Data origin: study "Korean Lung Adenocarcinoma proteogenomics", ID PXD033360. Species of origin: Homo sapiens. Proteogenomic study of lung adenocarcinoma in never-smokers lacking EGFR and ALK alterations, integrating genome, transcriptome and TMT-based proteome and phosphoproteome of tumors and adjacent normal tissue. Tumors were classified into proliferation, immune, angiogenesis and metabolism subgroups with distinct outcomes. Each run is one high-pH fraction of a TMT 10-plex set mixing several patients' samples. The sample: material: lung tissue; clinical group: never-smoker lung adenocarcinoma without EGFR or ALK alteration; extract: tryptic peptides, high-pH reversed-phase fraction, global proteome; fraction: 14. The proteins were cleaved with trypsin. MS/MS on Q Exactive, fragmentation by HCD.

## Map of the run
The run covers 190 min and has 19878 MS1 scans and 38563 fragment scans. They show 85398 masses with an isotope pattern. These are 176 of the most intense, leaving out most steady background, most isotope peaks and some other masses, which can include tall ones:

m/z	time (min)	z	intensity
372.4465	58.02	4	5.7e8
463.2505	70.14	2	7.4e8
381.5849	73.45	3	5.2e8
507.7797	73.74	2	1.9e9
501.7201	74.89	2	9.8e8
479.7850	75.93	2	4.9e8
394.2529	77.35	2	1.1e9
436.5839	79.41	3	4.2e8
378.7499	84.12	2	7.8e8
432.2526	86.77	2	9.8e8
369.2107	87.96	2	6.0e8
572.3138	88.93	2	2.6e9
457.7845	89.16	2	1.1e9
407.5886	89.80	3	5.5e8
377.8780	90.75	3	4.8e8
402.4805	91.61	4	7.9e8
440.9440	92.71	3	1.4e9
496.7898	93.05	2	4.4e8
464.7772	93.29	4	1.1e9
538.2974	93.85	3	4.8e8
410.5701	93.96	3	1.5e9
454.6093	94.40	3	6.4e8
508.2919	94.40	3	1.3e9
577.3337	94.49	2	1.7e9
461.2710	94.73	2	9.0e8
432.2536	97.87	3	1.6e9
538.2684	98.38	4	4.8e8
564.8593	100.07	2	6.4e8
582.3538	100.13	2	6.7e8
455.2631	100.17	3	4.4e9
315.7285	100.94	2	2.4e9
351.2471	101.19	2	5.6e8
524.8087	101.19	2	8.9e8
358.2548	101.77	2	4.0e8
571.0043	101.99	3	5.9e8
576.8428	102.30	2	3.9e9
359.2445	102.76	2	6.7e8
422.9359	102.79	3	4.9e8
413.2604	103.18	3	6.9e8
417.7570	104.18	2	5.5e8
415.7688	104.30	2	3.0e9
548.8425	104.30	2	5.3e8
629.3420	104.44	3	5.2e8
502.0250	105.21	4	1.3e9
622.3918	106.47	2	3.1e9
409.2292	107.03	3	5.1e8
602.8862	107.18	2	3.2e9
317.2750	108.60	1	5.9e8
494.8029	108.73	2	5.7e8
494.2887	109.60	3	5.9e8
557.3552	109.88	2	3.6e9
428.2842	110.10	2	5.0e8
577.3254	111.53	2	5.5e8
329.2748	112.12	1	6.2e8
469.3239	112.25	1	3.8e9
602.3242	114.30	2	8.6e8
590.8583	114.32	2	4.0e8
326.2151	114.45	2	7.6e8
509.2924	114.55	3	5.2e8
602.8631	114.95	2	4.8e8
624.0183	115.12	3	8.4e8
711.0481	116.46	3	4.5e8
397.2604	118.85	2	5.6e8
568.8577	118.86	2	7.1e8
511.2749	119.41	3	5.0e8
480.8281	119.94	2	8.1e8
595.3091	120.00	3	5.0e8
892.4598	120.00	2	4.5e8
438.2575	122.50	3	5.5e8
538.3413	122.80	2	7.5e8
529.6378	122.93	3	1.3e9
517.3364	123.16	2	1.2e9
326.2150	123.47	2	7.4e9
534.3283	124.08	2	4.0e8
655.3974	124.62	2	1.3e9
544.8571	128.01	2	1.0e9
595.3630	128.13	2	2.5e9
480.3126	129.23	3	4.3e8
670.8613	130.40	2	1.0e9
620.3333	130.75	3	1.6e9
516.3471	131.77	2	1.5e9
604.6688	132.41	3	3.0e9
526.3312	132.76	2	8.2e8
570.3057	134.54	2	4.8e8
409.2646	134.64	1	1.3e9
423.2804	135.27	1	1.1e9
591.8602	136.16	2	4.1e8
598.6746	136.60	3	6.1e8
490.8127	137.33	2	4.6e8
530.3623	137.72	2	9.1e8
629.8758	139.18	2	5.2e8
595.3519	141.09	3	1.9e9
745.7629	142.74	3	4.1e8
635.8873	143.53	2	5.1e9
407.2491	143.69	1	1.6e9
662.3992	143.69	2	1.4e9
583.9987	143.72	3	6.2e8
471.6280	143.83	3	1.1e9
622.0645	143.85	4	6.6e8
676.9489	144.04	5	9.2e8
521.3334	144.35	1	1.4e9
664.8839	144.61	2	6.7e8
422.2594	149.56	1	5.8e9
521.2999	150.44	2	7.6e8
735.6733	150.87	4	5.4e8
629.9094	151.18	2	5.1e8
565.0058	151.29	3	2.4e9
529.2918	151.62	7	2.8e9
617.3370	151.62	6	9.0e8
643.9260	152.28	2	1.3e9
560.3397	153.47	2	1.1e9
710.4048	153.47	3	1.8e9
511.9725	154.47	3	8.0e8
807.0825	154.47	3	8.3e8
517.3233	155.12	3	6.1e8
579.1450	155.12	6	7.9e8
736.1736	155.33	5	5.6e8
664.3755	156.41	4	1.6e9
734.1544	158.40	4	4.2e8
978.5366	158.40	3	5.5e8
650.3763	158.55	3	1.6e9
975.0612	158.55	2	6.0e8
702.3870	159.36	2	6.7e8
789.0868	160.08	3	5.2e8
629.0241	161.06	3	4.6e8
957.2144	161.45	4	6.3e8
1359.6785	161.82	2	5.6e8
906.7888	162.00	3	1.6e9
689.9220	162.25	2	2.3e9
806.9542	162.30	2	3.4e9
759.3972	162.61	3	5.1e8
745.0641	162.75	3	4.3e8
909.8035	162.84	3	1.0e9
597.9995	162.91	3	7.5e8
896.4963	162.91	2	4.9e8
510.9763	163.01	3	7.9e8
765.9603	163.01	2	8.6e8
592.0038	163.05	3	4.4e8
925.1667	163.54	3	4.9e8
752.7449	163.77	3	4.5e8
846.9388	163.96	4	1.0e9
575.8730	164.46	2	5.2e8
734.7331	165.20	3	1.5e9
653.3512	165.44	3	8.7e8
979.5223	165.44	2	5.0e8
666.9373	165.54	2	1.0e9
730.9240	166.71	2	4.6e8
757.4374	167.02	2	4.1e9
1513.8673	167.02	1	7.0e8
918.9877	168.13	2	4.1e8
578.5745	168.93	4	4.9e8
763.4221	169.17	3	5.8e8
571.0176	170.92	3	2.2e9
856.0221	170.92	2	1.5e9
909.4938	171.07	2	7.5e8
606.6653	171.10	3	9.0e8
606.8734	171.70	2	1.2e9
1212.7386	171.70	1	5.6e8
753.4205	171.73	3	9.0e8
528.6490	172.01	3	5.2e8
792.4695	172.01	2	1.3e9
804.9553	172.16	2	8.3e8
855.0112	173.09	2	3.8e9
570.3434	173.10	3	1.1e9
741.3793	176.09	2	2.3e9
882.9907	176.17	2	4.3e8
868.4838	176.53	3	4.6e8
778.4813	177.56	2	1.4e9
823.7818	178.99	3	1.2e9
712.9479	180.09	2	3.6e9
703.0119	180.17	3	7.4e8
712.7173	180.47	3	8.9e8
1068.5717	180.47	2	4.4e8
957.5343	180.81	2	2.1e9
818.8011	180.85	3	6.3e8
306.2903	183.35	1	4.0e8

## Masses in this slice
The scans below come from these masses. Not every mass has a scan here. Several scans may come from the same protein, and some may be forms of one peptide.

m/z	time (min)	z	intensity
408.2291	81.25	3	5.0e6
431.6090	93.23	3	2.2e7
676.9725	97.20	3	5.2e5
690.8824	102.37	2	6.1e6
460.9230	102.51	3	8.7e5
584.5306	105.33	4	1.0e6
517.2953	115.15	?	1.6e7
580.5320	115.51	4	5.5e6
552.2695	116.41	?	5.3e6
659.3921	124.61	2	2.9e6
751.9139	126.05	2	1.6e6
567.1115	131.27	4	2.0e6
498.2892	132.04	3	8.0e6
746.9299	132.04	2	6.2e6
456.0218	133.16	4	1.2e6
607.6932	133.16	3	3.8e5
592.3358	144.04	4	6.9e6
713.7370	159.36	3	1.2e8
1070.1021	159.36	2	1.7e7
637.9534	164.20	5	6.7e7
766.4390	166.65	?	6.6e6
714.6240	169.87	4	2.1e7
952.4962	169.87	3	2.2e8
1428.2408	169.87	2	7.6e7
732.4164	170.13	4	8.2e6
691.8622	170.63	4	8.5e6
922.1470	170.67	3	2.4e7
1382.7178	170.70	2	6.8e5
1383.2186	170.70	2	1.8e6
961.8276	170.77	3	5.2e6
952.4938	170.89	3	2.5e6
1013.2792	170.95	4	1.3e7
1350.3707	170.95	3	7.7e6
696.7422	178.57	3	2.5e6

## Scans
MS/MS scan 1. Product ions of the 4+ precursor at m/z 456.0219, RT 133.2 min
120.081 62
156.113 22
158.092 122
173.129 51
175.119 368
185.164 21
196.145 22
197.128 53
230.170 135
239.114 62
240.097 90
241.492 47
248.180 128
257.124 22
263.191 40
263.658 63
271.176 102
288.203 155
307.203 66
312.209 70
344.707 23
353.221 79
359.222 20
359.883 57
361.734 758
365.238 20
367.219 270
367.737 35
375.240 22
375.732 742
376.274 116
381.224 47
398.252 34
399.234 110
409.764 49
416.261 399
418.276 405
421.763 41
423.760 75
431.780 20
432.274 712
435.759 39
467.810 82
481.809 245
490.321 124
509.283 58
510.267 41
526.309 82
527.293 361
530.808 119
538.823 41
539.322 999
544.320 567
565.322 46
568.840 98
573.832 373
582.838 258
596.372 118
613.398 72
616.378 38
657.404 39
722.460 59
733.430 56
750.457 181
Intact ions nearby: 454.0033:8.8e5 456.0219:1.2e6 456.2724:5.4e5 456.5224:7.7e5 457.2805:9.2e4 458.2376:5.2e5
Top candidate: [+229.1629]-RLNHLVDSLQQLR (confidence 99%)
From: Nuclear pore complex protein Nup214 (NUP214, P35658)
Fragment ions: y1-NH3 (158.09), y1 (175.12), cleaved tag (230.17), int. QQ (257.12), y2-NH3 (271.18), y2 (288.20), b3²⁺ (307.20), b7³⁺ (359.88), b4-NH3²⁺ (367.22), b4²⁺ (375.73), y3-H2O (398.25), y3-NH3 (399.23), y3 (416.26), b5-NH3²⁺ (423.76), b5²⁺ (432.27), b6²⁺ (481.81), y4-H2O (526.31), y4-NH3 (527.29), b7-NH3²⁺ (530.81), b7²⁺ (539.32), y4 (544.32), b8-H2O²⁺ (573.83), b8²⁺ (582.84), b3-NH3 (596.37), b3 (613.40), y5 (657.40), a4 (722.46), b4-NH3 (733.43), b4 (750.46)

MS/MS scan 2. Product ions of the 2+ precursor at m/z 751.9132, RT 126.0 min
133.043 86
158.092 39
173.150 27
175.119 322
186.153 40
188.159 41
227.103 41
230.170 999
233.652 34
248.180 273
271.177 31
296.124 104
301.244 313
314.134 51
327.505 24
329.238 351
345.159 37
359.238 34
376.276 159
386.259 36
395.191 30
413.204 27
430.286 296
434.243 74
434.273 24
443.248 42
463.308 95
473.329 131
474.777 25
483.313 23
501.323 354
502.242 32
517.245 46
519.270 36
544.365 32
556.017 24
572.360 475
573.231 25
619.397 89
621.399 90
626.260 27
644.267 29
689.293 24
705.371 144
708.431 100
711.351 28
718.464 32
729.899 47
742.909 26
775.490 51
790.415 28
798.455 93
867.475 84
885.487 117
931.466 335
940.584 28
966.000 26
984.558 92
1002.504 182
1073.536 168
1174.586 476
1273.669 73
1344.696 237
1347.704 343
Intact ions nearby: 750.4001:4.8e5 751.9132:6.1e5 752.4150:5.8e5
Top candidate: [+229.1629]-VTAAPQ[+0.9840]SVC[+57.0215]ALR (confidence 98%)
From: Alpha-2-macroglobulin (A2M, P01023)
Fragment ions: C(cam) immonium (133.04), y1-NH3 (158.09), y1 (175.12), int. PQ[+0.9840] (227.10), cleaved tag (230.17), y2-NH3 (271.18), int. PQ[+0.9840]S-H2O (296.12), a1 (301.24), int. PQ[+0.9840]S (314.13), b1 (329.24), int. C[+57.0215]AL (345.16), y3 (359.24), int. PQ[+0.9840]SV (413.20), b2 (430.29), a3 (473.33), b3-H2O (483.31), b3 (501.32), y4-NH3 (502.24), y4 (519.27), a4 (544.37), b4 (572.36), int. PQ[+0.9840]SVC[+57.0215] (573.23), int. PQ[+0.9840]SVC[+57.0215]A (644.27), y6 (705.37), p-H2O²⁺ (742.91), b6 (798.46), b7-H2O (867.48), b7 (885.49), y8 (931.47), b8 (984.56), y9 (1002.50), y10 (1073.54), y11 (1174.59)

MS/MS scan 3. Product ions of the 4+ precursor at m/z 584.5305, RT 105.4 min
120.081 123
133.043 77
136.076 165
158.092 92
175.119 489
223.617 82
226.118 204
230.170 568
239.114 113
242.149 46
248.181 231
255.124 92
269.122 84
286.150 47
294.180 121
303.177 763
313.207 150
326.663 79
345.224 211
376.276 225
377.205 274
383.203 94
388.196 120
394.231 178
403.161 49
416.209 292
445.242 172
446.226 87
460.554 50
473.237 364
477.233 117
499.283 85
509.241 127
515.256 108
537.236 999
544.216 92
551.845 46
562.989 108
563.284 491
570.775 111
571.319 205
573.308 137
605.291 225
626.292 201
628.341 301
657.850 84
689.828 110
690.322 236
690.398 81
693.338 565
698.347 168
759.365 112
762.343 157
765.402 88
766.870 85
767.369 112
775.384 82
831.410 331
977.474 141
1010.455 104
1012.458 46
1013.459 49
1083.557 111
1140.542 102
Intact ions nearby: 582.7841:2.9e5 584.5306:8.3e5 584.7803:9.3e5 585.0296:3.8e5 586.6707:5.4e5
Top candidate: [+229.1629]-M[+15.9949]C[+57.0215]PQLQQYEM[+15.9949]HGPEGLR (confidence 90%)
From: Alpha-2-macroglobulin (A2M, P01023)
Fragment ions: C(cam) immonium (133.04), Y immonium (136.08), y1-NH3 (158.09), y1 (175.12), cleaved tag (230.17), y3 (345.22), b1 (377.21), y7²⁺ (383.20), b2-CH4SO (473.24), a2 (509.24), b2 (537.24), y5 (571.32), y6 (628.34), b4-CH4SO (698.35), b4 (762.34), y7 (765.40), y9-CH4SO (977.47), y10-CH4SO (1140.54)

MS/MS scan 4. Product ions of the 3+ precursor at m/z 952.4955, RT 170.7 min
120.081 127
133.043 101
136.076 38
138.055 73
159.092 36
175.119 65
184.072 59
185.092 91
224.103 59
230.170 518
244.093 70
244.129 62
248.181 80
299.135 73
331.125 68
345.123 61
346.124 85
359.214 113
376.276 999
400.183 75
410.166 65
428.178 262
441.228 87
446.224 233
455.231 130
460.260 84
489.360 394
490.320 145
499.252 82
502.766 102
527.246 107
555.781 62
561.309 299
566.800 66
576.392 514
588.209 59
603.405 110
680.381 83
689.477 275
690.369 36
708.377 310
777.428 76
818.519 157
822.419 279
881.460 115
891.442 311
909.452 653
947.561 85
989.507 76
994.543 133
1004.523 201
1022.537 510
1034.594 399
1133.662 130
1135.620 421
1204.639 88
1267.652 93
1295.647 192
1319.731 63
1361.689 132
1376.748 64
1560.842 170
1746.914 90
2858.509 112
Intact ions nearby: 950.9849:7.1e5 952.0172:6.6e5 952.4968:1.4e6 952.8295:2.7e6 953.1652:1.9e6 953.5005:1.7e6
Top candidate: [+229.1629]-ETTFNSLLC[+57.0215]PSGGEVSEELSLK[+229.1629] (confidence 99%)
From: Alpha-2-macroglobulin (A2M, P01023)
Fragment ions: F immonium (120.08), C(cam) immonium (133.04), int. PS (185.09), cleaved tag (230.17), int. GGE (244.09), int. PSGG (299.14), int. SGGE (331.13), int. C[+57.0215]PS (345.12), int. SEE (346.12), b1 (359.21), y1 (376.28), int. PSGGE (428.18), b2 (460.26), y2 (489.36), int. PSGGEV (527.25), b3 (561.31), y3 (576.39), a4 (680.38), y4 (689.48), b4-H2O (690.37), b4 (708.38), y5 (818.52), b5 (822.42), a6 (881.46), b6-H2O (891.44), b6 (909.45), y6 (947.56), a7 (994.54), b7-H2O (1004.52), b7 (1022.54), y7 (1034.59), y8 (1133.66), b8 (1135.62), a9 (1267.65), b9 (1295.65), y10 (1319.73), y11 (1376.75), y13 (1560.84)

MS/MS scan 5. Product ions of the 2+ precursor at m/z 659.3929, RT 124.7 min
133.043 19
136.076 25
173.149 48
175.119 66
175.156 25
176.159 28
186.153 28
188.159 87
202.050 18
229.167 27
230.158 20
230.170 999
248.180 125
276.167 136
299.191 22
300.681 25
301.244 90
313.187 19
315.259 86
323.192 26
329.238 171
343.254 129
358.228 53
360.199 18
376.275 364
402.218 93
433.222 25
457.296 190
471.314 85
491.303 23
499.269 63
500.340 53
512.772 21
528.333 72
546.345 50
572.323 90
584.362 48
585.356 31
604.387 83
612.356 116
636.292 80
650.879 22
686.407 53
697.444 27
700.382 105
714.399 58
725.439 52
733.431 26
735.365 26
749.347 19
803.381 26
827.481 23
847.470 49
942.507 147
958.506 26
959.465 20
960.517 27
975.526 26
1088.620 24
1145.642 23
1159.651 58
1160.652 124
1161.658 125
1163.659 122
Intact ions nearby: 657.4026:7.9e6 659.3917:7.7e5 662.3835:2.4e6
Top candidate: [+229.1629]-LQNELDK[+229.1629] (confidence 99%)
From: Isoform Beta of cGMP-dependent protein kinase 1 (PRKG1, Q13976-2)
Fragment ions: cleaved tag (230.17), a1 (315.26), b1 (343.25), y1 (376.28), b2 (471.31), y2 (491.30), b3 (585.36), y3 (604.39), p-NH3²⁺ (650.88), a4 (686.41), b4 (714.40), y4 (733.43), b5 (827.48), y5 (847.47), b6 (942.51), y6-NH3 (958.51), y6 (975.53)

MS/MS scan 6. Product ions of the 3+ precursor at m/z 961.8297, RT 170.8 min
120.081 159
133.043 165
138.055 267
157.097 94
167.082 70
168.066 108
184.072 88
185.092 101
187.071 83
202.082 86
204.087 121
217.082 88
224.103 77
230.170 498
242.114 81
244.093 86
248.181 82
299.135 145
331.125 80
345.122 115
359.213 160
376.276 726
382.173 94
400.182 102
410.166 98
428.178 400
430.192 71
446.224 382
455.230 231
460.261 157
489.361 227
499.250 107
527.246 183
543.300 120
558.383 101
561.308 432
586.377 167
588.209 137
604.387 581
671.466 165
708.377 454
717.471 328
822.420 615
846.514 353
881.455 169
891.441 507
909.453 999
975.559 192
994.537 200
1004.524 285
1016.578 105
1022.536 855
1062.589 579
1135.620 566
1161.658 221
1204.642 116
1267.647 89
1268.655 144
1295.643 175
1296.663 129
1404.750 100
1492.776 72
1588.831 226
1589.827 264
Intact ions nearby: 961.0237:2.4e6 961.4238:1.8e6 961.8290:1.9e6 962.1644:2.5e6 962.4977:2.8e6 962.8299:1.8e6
Against scan 4, the neutral mass is about 28.00 Da heavier. Recurring here: scan 4's b4, b5, b6, b7, b8, b9, y1 and y2. Shifted by that mass: that scan's y3 to 604.39, y4 to 717.47, y5 to 846.51, y6 to 975.56, y7 to 1062.59.
Top candidate: [+229.1629]-ETTFNSLLC[+57.0215]PSGGEVSEELS[+27.9949]LK[+229.1629] (confidence 90%)
From: Alpha-2-macroglobulin (A2M, P01023)
Fragment ions: F immonium (120.08), C(cam) immonium (133.04), int. PS-CO (157.10), int. PS-H2O (167.08), int. NS-H2O (184.07), int. PS (185.09), int. GE (187.07), int. NS (202.08), int. SE (217.08), int. PSG-H2O (224.10), cleaved tag (230.17), int. PSG (242.11), int. GGE (244.09), int. PSGG (299.14), int. SGGE (331.13), int. C[+57.0215]PS (345.12), b1 (359.21), y1 (376.28), int. PSGGE (428.18), b2 (460.26), y2 (489.36), int. PSGGEV (527.25), b3-H2O (543.30), b3 (561.31), y3-H2O (586.38), y3 (604.39), b4 (708.38), y4 (717.47), b5 (822.42), y5 (846.51), a6 (881.46), b6-H2O (891.44), b6 (909.45), y6 (975.56), a7 (994.54), b7-H2O (1004.52), b7 (1022.54), y7 (1062.59), b8 (1135.62), y8 (1161.66), b9 (1295.64), y11 (1404.75), y13 (1588.83), y13 13C (1589.83)

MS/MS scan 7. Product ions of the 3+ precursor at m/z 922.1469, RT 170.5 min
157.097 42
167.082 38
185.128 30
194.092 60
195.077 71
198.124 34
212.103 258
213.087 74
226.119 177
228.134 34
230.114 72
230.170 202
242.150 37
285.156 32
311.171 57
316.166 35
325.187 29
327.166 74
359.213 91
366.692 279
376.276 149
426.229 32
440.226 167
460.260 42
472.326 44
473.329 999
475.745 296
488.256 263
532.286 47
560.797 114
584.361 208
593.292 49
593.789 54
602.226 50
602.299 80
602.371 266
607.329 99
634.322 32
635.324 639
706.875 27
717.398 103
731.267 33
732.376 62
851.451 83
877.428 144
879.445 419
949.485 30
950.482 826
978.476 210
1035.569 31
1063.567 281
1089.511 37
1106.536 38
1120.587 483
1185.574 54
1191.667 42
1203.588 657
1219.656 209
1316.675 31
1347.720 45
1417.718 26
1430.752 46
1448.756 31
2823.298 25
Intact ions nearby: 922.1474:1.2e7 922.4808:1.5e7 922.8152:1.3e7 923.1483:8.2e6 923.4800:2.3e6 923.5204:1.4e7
Top candidate: [+229.1629]-EEFPFALGVQTLPQTC[+57.0215]DEPK[+229.1629] (confidence 99%)
From: Alpha-2-macroglobulin (A2M, P01023)
Fragment ions: int. GV (157.10), int. AL (185.13), int. PQ-CO (198.12), int. QT-H2O (212.10), int. PQ (226.12), int. VQ (228.13), int. QT (230.11), cleaved tag (230.17), int. ALG (242.15), int. GVQ (285.16), int. PFA (316.17), int. PQT (327.17), b1 (359.21), y1 (376.28), a2 (460.26), y2 (473.33), b2 (488.26), y3-H2O (584.36), y8-H2O²⁺ (593.29), y8-NH3²⁺ (593.79), int. PQTC[+57.0215]D (602.23), y8²⁺ (602.30), y3 (602.37), a3 (607.33), b3 (635.32), y4 (717.40), int. PQTC[+57.0215]DE (731.27), b4 (732.38), a5 (851.45), y5 (877.43), b5 (879.45), b6 (950.48), y6 (978.48), a7 (1035.57), b7 (1063.57), y7-NH3 (1089.51), y7 (1106.54), b8 (1120.59), y8-H2O (1185.57), a9 (1191.67), y8 (1203.59), b9 (1219.66), y9 (1316.68), b10 (1347.72), y10 (1417.72), b11-H2O (1430.75), b11 (1448.76)

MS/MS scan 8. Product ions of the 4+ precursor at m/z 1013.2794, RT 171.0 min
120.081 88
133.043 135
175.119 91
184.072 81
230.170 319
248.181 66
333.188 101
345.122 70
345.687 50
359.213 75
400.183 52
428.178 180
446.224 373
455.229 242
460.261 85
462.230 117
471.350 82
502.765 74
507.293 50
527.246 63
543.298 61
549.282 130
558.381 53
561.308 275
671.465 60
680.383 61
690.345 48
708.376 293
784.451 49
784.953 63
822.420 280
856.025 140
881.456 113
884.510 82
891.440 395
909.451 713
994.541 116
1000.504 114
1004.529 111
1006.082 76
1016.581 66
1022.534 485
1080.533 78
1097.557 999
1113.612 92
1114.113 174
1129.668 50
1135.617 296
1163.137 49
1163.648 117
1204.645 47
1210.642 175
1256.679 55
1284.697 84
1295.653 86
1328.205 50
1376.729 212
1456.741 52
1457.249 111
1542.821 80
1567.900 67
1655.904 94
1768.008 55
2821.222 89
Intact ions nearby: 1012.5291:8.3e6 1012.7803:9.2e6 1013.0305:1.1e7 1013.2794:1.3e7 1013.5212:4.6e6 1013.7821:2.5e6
Top candidate: [+229.1629]-ETTFNSLLC[+57.0215]PSGGEVSEELSLK[+229.1629]LPPNVVEESAR via the M+3 peak (confidence 99%)
From: Alpha-2-macroglobulin (A2M, P01023)
Fragment ions: F immonium (120.08), C(cam) immonium (133.04), y1 (175.12), cleaved tag (230.17), y3 (333.19), int. C[+57.0215]PS (345.12), b1 (359.21), int. PSGGE (428.18), b2 (460.26), y4 (462.23), int. LK[+229.1629] (471.35), int. PPNVV (507.29), int. PSGGEV (527.25), b3-H2O (543.30), y10²⁺ (549.28), int. SLK[+229.1629] (558.38), b3 (561.31), int. LSLK[+229.1629] (671.47), a4 (680.38), y6 (690.35), b4 (708.38), y12²⁺ (784.45), y12²⁺ 13C (784.95), b5 (822.42), a6 (881.46), y14²⁺ (884.51), b6-H2O (891.44), b6 (909.45), a7 (994.54), y9 (1000.50), b7-H2O (1004.53), b7 (1022.53), y10-NH3 (1080.53), y10 (1097.56), y18²⁺ (1113.61), y18²⁺ 13C (1114.11), b8 (1135.62), y19²⁺ (1163.14), y19²⁺ 13C (1163.65), y11 (1210.64), y22²⁺ (1284.70), b9 (1295.65), y23²⁺ (1328.21), y24²⁺ (1376.73), y25²⁺ (1456.74), y25²⁺ 13C (1457.25), y12 (1567.90), y14 (1768.01)

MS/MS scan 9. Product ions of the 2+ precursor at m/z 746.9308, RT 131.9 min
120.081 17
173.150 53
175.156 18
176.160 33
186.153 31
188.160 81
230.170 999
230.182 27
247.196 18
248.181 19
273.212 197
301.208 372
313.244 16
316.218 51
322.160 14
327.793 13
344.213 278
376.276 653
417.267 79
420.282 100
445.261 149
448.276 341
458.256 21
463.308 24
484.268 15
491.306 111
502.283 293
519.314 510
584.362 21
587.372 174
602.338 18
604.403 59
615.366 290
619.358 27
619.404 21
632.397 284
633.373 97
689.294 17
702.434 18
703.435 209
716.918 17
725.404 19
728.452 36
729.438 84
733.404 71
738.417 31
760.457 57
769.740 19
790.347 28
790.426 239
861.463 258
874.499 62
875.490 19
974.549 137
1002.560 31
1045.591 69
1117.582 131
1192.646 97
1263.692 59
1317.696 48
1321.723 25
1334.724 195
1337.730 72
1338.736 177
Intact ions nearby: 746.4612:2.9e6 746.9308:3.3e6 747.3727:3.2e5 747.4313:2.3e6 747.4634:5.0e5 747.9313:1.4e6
Top candidate: [+229.1629]-AFALAGNQDK[+229.1629] (confidence 99%)
From: Alpha-2-macroglobulin (A2M, P01023)
Fragment ions: F immonium (120.08), cleaved tag (230.17), a1 (273.21), b1 (301.21), y1 (376.28), a2 (420.28), b2 (448.28), y2 (491.31), b3 (519.31), y3-NH3 (602.34), a4 (604.40), y3 (619.36), b4 (632.40), b5 (703.44), y4 (733.40), p-NH3²⁺ (738.42), b6 (760.46), y5 (790.43), y6 (861.46), b7 (874.50), y7 (974.55), b8 (1002.56), y8 (1045.59), b9 (1117.58), y9 (1192.65)

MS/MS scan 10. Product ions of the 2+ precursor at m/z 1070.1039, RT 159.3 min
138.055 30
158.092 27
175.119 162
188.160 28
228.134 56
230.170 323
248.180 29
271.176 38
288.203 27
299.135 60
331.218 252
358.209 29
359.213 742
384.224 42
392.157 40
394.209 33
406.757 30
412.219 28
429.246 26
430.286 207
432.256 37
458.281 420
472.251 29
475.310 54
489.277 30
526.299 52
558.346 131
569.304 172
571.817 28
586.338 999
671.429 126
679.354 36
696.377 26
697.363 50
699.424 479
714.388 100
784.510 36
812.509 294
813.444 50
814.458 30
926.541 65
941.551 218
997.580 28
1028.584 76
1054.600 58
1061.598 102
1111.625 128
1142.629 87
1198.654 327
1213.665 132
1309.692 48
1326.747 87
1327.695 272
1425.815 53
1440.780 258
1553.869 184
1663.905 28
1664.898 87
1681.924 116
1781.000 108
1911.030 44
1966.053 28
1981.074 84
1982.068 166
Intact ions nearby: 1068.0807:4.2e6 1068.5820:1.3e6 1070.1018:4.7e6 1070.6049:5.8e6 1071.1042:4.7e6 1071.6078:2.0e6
Top candidate: [+229.1629]-EVQLVETGGGLIQPGGSLR (confidence 99%)
From: Immunoglobulin alpha-2 heavy chain (P0DOX2) (or a close relative)
Fragment ions: y1-NH3 (158.09), y1 (175.12), int. VQ (228.13), cleaved tag (230.17), y2-NH3 (271.18), y2 (288.20), int. PGGS (299.14), a1 (331.22), y3-NH3 (358.21), b1 (359.21), int. PGGSL (412.22), a2 (430.29), y4 (432.26), b2 (458.28), y5-NH3 (472.25), y5 (489.28), a3 (558.35), b3 (586.34), a4 (671.43), y7-H2O (696.38), y7-NH3 (697.36), b4 (699.42), y7 (714.39), y10 (997.58), b7 (1028.58), y11 (1054.60), p-NH3²⁺ (1061.60), y12 (1111.63), b9 (1142.63), b12 (1425.82), y15 (1440.78), b13 (1553.87), y17-H2O (1663.91), y17-NH3 (1664.90), y17 (1681.92), y18 (1781.00)

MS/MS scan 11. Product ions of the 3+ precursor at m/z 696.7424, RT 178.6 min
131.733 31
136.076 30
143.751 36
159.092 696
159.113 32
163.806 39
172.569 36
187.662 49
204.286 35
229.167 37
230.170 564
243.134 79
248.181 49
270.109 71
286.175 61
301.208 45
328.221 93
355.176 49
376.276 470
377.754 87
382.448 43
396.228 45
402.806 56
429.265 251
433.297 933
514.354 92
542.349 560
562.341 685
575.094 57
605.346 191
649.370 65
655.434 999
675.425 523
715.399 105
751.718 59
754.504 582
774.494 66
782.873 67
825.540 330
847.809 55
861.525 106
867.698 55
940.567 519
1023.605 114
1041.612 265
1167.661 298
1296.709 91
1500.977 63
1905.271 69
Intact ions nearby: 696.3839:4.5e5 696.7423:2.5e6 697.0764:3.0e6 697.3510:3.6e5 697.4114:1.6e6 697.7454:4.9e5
Top candidate: [+229.1629]-AQILVADTWSVLEGK[+229.1629] (confidence 99%)
From: Queuosine 5'-phosphate N-glycosylase/hydrolase (QNG1, Q5T6V5)
Fragment ions: W immonium (159.09), cleaved tag (230.17), int. LE (243.13), b1 (301.21), y1 (376.28), b2 (429.27), y2 (433.30), a3 (514.35), b3 (542.35), y3 (562.34), b4 (655.43), y4 (675.43), b5 (754.50), y5 (774.49), b6 (825.54), y6 (861.53), b7 (940.57), b8-H2O (1023.61), b8 (1041.61), b10-H2O (1296.71)

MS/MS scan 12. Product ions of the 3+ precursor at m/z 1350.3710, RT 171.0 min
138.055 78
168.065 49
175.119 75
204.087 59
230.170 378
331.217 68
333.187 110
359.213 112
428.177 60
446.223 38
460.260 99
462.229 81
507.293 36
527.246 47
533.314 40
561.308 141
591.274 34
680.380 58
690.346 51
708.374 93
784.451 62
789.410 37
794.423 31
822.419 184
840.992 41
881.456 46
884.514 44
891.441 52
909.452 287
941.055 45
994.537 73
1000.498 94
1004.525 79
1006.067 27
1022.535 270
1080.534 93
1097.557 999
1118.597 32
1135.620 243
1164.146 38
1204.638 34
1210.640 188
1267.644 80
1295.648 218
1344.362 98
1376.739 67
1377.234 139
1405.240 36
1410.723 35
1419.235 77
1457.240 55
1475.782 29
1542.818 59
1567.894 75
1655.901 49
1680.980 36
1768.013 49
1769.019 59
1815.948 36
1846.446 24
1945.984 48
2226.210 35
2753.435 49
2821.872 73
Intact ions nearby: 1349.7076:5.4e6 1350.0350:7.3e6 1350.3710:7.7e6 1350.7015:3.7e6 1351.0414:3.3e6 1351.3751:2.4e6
Top candidate: [+229.1629]-ETTFNSLLC[+57.0215]PSGGEVSEELSLK[+229.1629]LPPNVVEESAR via the M+2 peak (confidence 99%)
From: Alpha-2-macroglobulin (A2M, P01023)
Fragment ions: y1 (175.12), cleaved tag (230.17), a1 (331.22), y3 (333.19), b1 (359.21), int. PSGGE (428.18), b2 (460.26), y4 (462.23), int. PPNVV (507.29), int. PSGGEV (527.25), a3 (533.31), b3 (561.31), y5 (591.27), a4 (680.38), y6 (690.35), b4 (708.37), y12²⁺ (784.45), y7 (789.41), a5 (794.42), b5 (822.42), y13²⁺ (840.99), a6 (881.46), y14²⁺ (884.51), b6-H2O (891.44), b6 (909.45), y15²⁺ (941.06), a7 (994.54), y9 (1000.50), b7-H2O (1004.53), b7 (1022.54), y10-NH3 (1080.53), y10 (1097.56), b8-NH3 (1118.60), b8 (1135.62), y11 (1210.64), b9 (1295.65), y24²⁺ (1376.74), y24²⁺ 13C (1377.23), b22-NH3²⁺ (1410.72), b22²⁺ (1419.24), b23²⁺ (1475.78), y12 (1567.89), y13 (1680.98), y14 (1768.01), y14 13C (1769.02), y18 (2226.21)

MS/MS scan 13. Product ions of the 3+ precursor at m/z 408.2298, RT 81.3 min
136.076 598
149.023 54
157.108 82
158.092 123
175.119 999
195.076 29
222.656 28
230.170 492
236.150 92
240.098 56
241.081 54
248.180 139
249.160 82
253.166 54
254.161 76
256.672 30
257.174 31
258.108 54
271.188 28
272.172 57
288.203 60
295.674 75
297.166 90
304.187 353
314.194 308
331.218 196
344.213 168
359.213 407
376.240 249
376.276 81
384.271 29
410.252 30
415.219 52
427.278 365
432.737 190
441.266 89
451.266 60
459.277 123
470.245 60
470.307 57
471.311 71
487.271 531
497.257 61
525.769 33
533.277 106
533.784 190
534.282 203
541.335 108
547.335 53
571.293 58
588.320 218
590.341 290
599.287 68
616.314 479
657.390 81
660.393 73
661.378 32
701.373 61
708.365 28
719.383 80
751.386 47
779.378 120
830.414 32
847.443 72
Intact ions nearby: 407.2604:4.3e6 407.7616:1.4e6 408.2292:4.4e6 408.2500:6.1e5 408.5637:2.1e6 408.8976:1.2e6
Top candidate: [+229.1629]-EQEYIRR (confidence 99%)
From: Mitogen-activated protein kinase kinase kinase kinase 4 (MAP4K4, O95819) (or a close relative)
Fragment ions: Y immonium (136.08), y1-H2O (157.11), y1-NH3 (158.09), y1 (175.12), y3²⁺ (222.66), cleaved tag (230.17), int. QE-H2O (240.10), int. QE (258.11), y4-NH3²⁺ (295.67), y4²⁺ (304.19), y2-NH3 (314.19), y2 (331.22), b1 (359.21), y3-NH3 (427.28), y6²⁺ (432.74), a2 (459.28), b2-NH3 (470.25), b2 (487.27), a3 (588.32), y4-NH3 (590.34), b3-NH3 (599.29), b3 (616.31), y5-NH3 (719.38), a4 (751.39), b4 (779.38), y6-NH3 (847.44)

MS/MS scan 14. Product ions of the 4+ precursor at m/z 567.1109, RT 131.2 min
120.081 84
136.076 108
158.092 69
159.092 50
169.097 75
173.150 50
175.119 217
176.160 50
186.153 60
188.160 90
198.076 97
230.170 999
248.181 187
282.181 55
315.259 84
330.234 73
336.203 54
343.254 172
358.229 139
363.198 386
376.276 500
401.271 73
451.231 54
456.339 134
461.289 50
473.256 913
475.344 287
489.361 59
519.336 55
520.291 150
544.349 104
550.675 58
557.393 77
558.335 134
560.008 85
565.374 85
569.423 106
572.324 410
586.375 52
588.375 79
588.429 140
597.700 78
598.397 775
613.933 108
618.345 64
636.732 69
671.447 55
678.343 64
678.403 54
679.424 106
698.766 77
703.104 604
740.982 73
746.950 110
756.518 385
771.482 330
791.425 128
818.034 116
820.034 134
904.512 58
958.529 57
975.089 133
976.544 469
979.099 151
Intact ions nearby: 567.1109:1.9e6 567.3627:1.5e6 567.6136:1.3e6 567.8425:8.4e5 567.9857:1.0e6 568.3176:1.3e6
Top candidate: [+229.1629]-QDVPVRDLK[+229.1629]PAIVK[+229.1629] (confidence 99%)
From: Alpha-2-macroglobulin (A2M, P01023)
Fragment ions: int. PA (169.10), cleaved tag (230.17), int. PAI (282.18), y4²⁺ (330.23), b1 (358.23), y1 (376.28), b2 (473.26), y2 (475.34), b7²⁺ (520.29), y6²⁺ (557.39), b11³⁺ (560.01), y11³⁺ (565.37), b3 (572.32), int. DLK[+229.1629] (586.38), y3 (588.43), b12³⁺ (597.70), y12³⁺ (598.40), y7²⁺ (613.93), y8²⁺ (671.45), y9-NH3²⁺ (740.98), b9-NH3²⁺ (746.95), y5 (756.52)

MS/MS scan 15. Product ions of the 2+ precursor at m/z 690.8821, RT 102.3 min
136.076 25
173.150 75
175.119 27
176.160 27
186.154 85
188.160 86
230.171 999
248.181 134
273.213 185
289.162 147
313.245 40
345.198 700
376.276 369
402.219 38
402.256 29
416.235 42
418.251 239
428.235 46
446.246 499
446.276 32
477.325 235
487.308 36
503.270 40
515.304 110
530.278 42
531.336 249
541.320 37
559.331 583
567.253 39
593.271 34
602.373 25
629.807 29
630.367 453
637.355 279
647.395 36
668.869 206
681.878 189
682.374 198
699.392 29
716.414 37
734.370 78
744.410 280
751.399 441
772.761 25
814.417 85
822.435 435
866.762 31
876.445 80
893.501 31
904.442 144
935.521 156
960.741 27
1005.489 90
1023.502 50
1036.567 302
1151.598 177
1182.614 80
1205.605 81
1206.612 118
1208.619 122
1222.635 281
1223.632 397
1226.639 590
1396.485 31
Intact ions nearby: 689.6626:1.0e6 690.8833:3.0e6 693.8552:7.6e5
Top candidate: [+229.1629]-DTLANC[+57.0215]TK[+229.1629] (confidence 99%)
From: Rho guanine nucleotide exchange factor 2 (ARHGEF2, Q92974)
Fragment ions: cleaved tag (230.17), b1 (345.20), y1 (376.28), a2 (418.25), b2-H2O (428.24), b2 (446.25), y2 (477.33), a3 (531.34), b3-H2O (541.32), b3 (559.33), a4 (602.37), b4 (630.37), y3 (637.36), p-H2O²⁺ (681.88), p-NH3²⁺ (682.37), a5 (716.41), y4-NH3 (734.37), b5 (744.41), y4 (751.40), y5 (822.44), a6 (876.45), b6 (904.44), y6 (935.52), b7 (1005.49), y7 (1036.57)

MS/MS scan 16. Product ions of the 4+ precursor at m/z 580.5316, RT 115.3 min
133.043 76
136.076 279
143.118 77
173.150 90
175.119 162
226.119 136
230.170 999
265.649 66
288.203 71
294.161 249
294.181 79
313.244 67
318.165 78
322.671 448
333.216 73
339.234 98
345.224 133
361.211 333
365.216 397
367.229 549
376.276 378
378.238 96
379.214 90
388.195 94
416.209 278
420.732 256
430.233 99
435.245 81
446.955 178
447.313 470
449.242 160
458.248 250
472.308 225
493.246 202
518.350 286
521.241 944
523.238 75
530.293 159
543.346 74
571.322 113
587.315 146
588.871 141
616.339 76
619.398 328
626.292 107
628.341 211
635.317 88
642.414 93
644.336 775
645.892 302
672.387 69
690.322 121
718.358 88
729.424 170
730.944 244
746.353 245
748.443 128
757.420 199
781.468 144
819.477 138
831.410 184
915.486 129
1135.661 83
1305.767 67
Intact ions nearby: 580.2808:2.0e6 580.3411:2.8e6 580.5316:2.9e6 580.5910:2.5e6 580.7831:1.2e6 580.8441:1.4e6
Relative to scan 3, this peptide measures about 16.00 Da lighter. Recurring here: that scan's y1, y3, y5 and y6. Moved by the same mass: that scan's b1 to 361.21, b2 to 521.24, b4 to 746.35.
Top candidate: [+229.1629]-MC[+57.0215]PQLQQYEM[+15.9949]HGPEGLR (confidence 90%)
From: Alpha-2-macroglobulin (A2M, P01023)
Fragment ions: C(cam) immonium (133.04), Y immonium (136.08), y1 (175.12), cleaved tag (230.17), y2 (288.20), a1 (333.22), y3 (345.22), b1 (361.21), a2 (493.25), b2 (521.24), y5 (571.32), y6 (628.34), a4 (718.36), b4 (746.35)
Likely interfering peptide: [+229.1629]-HYGGLTGLNK[+229.1629]AETAAK[+229.1629], 4+, precursor 580.34. Ions: y1 (376.28), y2 (447.31), y3 (518.35), b2 (530.29), b3 (587.32), y4 (619.40), b4 (644.34), y5 (748.44), b5 (757.42), y6 (819.48), b7 (915.49)

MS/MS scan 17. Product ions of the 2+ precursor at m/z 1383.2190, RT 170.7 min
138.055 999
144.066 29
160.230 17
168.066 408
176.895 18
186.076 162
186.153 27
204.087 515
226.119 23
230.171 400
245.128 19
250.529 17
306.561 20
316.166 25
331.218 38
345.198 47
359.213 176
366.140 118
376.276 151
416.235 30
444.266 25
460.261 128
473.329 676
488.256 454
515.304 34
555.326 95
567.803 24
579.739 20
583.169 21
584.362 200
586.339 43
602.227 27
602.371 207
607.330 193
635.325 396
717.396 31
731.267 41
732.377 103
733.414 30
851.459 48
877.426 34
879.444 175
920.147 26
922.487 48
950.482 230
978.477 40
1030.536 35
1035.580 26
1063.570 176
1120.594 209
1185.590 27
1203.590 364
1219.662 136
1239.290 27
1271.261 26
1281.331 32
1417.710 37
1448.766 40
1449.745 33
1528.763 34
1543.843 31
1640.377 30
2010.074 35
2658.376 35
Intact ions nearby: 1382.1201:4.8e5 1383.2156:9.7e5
Top candidate: [+229.1629]-EEFPFALGVQTLPQTC[+57.0215]DEPK[+229.1629] via the M+1 peak (confidence 99%)
From: Alpha-2-macroglobulin (A2M, P01023)
Fragment ions: int. PQ (226.12), cleaved tag (230.17), int. FP (245.13), int. PFA (316.17), a1 (331.22), b1 (359.21), y1 (376.28), a2 (460.26), y2 (473.33), b2 (488.26), y3-H2O (584.36), int. PQTC[+57.0215]D (602.23), y3 (602.37), a3 (607.33), b3 (635.33), y4 (717.40), int. PQTC[+57.0215]DE (731.27), b4 (732.38), y5 (877.43), b5 (879.44), a6 (922.49), b6 (950.48), y6 (978.48), b7 (1063.57), b8 (1120.59), y8 (1203.59), b9 (1219.66), y10 (1417.71), b11 (1448.77), y11-NH3 (1528.76), b12-H2O (1543.84)

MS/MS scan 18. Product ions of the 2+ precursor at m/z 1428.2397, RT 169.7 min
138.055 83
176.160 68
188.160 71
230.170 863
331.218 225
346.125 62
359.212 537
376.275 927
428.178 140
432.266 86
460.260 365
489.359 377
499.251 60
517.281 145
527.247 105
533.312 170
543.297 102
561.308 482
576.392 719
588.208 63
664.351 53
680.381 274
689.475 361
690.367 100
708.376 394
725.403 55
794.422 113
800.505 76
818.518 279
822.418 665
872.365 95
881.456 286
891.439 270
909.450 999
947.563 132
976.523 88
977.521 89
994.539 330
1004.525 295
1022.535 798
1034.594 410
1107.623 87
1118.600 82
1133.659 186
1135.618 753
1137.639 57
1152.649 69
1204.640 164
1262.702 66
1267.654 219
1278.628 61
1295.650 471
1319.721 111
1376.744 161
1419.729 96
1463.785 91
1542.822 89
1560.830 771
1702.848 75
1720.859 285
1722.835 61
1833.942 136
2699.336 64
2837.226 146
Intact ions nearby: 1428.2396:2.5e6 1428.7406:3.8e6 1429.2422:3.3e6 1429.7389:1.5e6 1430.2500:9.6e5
Same neutral mass as scan 4, in a different charge state. The peaks in common include that scan's y4, y5, y6, y7, y8, y10, y11 and y13.
Top candidate: [+229.1629]-ETTFNSLLC[+57.0215]PSGGEVSEELSLK[+229.1629] (confidence 99%)
From: Alpha-2-macroglobulin (A2M, P01023)
Fragment ions: cleaved tag (230.17), a1 (331.22), int. SEE (346.13), b1 (359.21), y1 (376.28), int. PSGGE (428.18), a2 (432.27), b2 (460.26), y2 (489.36), int. PSGGEV (527.25), a3 (533.31), b3-H2O (543.30), b3 (561.31), y3 (576.39), a4 (680.38), y4 (689.48), b4-H2O (690.37), b4 (708.38), a5 (794.42), y5-H2O (800.51), y5 (818.52), b5 (822.42), a6 (881.46), b6-H2O (891.44), b6 (909.45), y6 (947.56), a7 (994.54), b7-H2O (1004.53), b7 (1022.54), y7 (1034.59), a8 (1107.62), b8-NH3 (1118.60), y8 (1133.66), b8 (1135.62), y9 (1262.70), a9 (1267.65), b9-NH3 (1278.63), b9 (1295.65), y10 (1319.72), y11 (1376.74), p-NH3²⁺ (1419.73), y12 (1463.79), y13-H2O (1542.82), y13 (1560.83), y14-H2O (1702.85), y14 (1720.86), y15 (1833.94)

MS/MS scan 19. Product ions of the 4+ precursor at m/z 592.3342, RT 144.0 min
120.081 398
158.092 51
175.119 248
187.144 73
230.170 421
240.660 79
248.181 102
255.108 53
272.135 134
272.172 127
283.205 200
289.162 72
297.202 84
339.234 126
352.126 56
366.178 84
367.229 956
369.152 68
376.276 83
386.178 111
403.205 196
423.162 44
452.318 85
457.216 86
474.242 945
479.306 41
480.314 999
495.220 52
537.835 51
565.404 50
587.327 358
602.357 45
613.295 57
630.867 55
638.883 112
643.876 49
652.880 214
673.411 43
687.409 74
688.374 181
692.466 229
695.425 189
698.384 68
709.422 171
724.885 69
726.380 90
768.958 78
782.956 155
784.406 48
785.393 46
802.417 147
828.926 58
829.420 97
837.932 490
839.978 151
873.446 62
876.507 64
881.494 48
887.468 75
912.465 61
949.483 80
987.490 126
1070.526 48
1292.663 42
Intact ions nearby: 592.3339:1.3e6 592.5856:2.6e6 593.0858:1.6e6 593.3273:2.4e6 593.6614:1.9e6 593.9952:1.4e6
Top candidate: [+229.1629]-HLLVPERETLFNTLANNR (confidence 99%)
From: Nuclear pore complex protein Nup214 (NUP214, P35658)
Fragment ions: F immonium (120.08), y1-NH3 (158.09), y1 (175.12), cleaved tag (230.17), b2²⁺ (240.66), y2-NH3 (272.14), y2 (289.16), b3²⁺ (297.20), a1 (339.23), b1 (367.23), y3-NH3 (386.18), y3 (403.21), a2 (452.32), y4-NH3 (457.22), y4 (474.24), b2 (480.31), b7²⁺ (537.84), a3 (565.40), y5 (587.33), b8²⁺ (602.36), int. PERET (613.30), b9-H2O²⁺ (643.88), b9²⁺ (652.88), y6 (688.37), b4 (692.47), b10²⁺ (709.42), y12²⁺ (724.89), int. PERETL (726.38), b11²⁺ (782.96), y7-H2O (784.41), y7-NH3 (785.39), y7 (802.42), y14-H2O²⁺ (828.93), y14-NH3²⁺ (829.42), y14²⁺ (837.93), b12²⁺ (839.98), b13-H2O²⁺ (881.49), y15²⁺ (887.47), y8 (949.48), y11 (1292.66)

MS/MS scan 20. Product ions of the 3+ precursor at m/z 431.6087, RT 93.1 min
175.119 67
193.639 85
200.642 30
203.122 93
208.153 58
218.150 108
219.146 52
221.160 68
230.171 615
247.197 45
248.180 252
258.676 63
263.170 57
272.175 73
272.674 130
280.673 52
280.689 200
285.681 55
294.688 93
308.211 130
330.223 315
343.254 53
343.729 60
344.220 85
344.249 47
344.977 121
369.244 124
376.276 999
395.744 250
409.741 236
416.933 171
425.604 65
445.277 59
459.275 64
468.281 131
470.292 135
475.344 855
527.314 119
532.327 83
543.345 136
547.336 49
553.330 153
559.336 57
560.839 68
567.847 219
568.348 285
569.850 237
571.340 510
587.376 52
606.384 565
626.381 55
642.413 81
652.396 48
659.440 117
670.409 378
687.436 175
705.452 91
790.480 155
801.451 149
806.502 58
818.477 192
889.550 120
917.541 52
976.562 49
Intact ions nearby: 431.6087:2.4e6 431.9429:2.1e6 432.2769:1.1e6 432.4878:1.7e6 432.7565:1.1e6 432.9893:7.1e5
Top candidate: [+229.1629]-RTTVMVK[+229.1629] (confidence 99%)
From: Alpha-2-macroglobulin (A2M, P01023)
Fragment ions: b1²⁺ (193.64), cleaved tag (230.17), b3-H2O²⁺ (285.68), b3²⁺ (294.69), b4²⁺ (344.22), y1 (376.28), b5²⁺ (409.74), p-H2O³⁺ (425.60), y6-H2O²⁺ (445.28), b6²⁺ (459.28), b2-NH3 (470.29), y2 (475.34), b3-NH3 (571.34), y3 (606.38), a4 (659.44), b4-NH3 (670.41), b4 (687.44), y4 (705.45), a5 (790.48), b5-NH3 (801.45), y5 (806.50), b5 (818.48), a6 (889.55), b6 (917.54)

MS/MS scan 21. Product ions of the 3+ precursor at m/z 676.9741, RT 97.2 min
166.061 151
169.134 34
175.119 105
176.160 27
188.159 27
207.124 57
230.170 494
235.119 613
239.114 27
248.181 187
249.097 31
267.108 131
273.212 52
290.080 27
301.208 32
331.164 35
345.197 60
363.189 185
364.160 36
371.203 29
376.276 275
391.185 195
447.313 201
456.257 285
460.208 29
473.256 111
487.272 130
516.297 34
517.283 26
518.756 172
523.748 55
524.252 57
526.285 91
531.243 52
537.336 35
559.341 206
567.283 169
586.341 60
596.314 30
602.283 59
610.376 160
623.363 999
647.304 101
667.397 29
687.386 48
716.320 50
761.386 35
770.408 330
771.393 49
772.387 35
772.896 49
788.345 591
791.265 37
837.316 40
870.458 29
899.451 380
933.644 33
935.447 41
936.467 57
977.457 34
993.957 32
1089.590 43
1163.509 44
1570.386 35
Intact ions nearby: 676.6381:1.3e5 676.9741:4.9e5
Top candidate: no confident match

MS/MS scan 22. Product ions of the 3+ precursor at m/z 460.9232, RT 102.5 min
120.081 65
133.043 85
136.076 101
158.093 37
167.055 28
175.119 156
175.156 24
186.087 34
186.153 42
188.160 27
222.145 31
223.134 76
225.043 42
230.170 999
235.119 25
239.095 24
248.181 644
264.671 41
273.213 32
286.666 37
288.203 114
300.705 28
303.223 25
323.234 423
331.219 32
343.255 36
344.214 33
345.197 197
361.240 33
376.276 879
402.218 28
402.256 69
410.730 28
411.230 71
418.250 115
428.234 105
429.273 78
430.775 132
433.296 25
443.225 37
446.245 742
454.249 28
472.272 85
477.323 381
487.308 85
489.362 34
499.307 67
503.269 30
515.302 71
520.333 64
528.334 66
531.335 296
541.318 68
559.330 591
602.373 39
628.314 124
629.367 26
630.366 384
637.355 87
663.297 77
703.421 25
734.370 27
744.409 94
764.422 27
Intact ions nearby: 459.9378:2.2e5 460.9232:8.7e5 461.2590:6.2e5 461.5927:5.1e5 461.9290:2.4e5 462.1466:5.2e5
Same neutral mass as scan 15, in a different charge state and at about the same time. Shared peaks include that scan's b1, b2, b3, b4, b5, y1, y2 and y3.
Top candidate: [+229.1629]-DTLANC[+57.0215]TK[+229.1629] (confidence 99%)
From: Rho guanine nucleotide exchange factor 2 (ARHGEF2, Q92974)
Fragment ions: C(cam) immonium (133.04), int. AN-CO (158.09), int. AN (186.09), cleaved tag (230.17), b1 (345.20), y1 (376.28), a2 (418.25), b2-H2O (428.23), b2 (446.25), y2 (477.32), a3 (531.34), b3-H2O (541.32), b3 (559.33), a4 (602.37), b4 (630.37), y3 (637.36), y4-NH3 (734.37), b5 (744.41)

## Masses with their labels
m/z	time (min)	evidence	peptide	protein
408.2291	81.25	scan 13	[+229.1629]-EQEYIRR	MAP4K4 (or a close relative)
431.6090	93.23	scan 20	[+229.1629]-RTTVMVK[+229.1629]	A2M
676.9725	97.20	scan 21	unlabelled	-
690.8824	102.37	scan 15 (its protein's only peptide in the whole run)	[+229.1629]-DTLANC[+57.0215]TK[+229.1629]	ARHGEF2 (rests on one peptide)
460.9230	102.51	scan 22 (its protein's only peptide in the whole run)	[+229.1629]-DTLANC[+57.0215]TK[+229.1629]	ARHGEF2 (rests on one peptide)
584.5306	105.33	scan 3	[+229.1629]-M[+15.9949]C[+57.0215]PQLQQYEM[+15.9949]HGPEGLR	A2M
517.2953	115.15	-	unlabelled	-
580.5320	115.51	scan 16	[+229.1629]-MC[+57.0215]PQLQQYEM[+15.9949]HGPEGLR	A2M
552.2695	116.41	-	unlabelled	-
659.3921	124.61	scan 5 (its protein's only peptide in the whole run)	[+229.1629]-LQNELDK[+229.1629]	PRKG1 (rests on one peptide)
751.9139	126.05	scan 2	[+229.1629]-VTAAPQ[+0.9840]SVC[+57.0215]ALR	A2M
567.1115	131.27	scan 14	[+229.1629]-QDVPVRDLK[+229.1629]PAIVK[+229.1629]	A2M
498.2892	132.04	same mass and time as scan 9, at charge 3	[+229.1629]-AFALAGNQDK[+229.1629]	A2M
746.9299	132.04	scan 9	[+229.1629]-AFALAGNQDK[+229.1629]	A2M
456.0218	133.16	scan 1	[+229.1629]-RLNHLVDSLQQLR	NUP214
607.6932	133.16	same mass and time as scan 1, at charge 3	[+229.1629]-RLNHLVDSLQQLR	NUP214
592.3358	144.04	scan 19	[+229.1629]-HLLVPERETLFNTLANNR	NUP214
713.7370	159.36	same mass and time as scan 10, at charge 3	[+229.1629]-EVQLVETGGGLIQPGGSLR	Immunoglobulin alpha-2 heavy chain (P0DOX2) (or a close relative)
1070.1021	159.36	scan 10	[+229.1629]-EVQLVETGGGLIQPGGSLR	Immunoglobulin alpha-2 heavy chain (P0DOX2) (or a close relative)
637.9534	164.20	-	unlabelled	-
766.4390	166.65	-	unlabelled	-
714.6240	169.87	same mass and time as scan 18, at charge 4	[+229.1629]-ETTFNSLLC[+57.0215]PSGGEVSEELSLK[+229.1629]	A2M
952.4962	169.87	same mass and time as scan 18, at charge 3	[+229.1629]-ETTFNSLLC[+57.0215]PSGGEVSEELSLK[+229.1629]	A2M
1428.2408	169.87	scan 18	[+229.1629]-ETTFNSLLC[+57.0215]PSGGEVSEELSLK[+229.1629]	A2M
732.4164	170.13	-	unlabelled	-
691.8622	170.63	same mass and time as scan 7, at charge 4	[+229.1629]-EEFPFALGVQTLPQTC[+57.0215]DEPK[+229.1629]	A2M
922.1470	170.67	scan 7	[+229.1629]-EEFPFALGVQTLPQTC[+57.0215]DEPK[+229.1629]	A2M
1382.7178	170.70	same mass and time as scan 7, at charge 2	[+229.1629]-EEFPFALGVQTLPQTC[+57.0215]DEPK[+229.1629]	A2M
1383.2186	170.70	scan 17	[+229.1629]-EEFPFALGVQTLPQTC[+57.0215]DEPK[+229.1629] via the M+1 peak	A2M
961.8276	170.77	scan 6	[+229.1629]-ETTFNSLLC[+57.0215]PSGGEVSEELS[+27.9949]LK[+229.1629]	A2M
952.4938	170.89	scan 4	[+229.1629]-ETTFNSLLC[+57.0215]PSGGEVSEELSLK[+229.1629]	A2M
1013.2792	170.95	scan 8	[+229.1629]-ETTFNSLLC[+57.0215]PSGGEVSEELSLK[+229.1629]LPPNVVEESAR via the M+3 peak	A2M
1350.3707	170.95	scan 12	[+229.1629]-ETTFNSLLC[+57.0215]PSGGEVSEELSLK[+229.1629]LPPNVVEESAR via the M+2 peak	A2M
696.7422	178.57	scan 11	[+229.1629]-AQILVADTWSVLEGK[+229.1629]	QNG1

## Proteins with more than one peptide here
- Scans 1 and 19: 2 peptides of Nuclear pore complex protein Nup214 (NUP214, P35658). These scans cover residues 848-865 and 874-886 of its 2090 residues.
- Scans 2, 3, 4, 6, 7, 8, 9, 12, 14, 16, 17, 18 and 20: 8 peptides of Alpha-2-macroglobulin (A2M, P01023). These scans cover residues 117-123, 587-598, 688-704, 913-945, 1153-1162, 1337-1356 and 1435-1448 of its 1474 residues.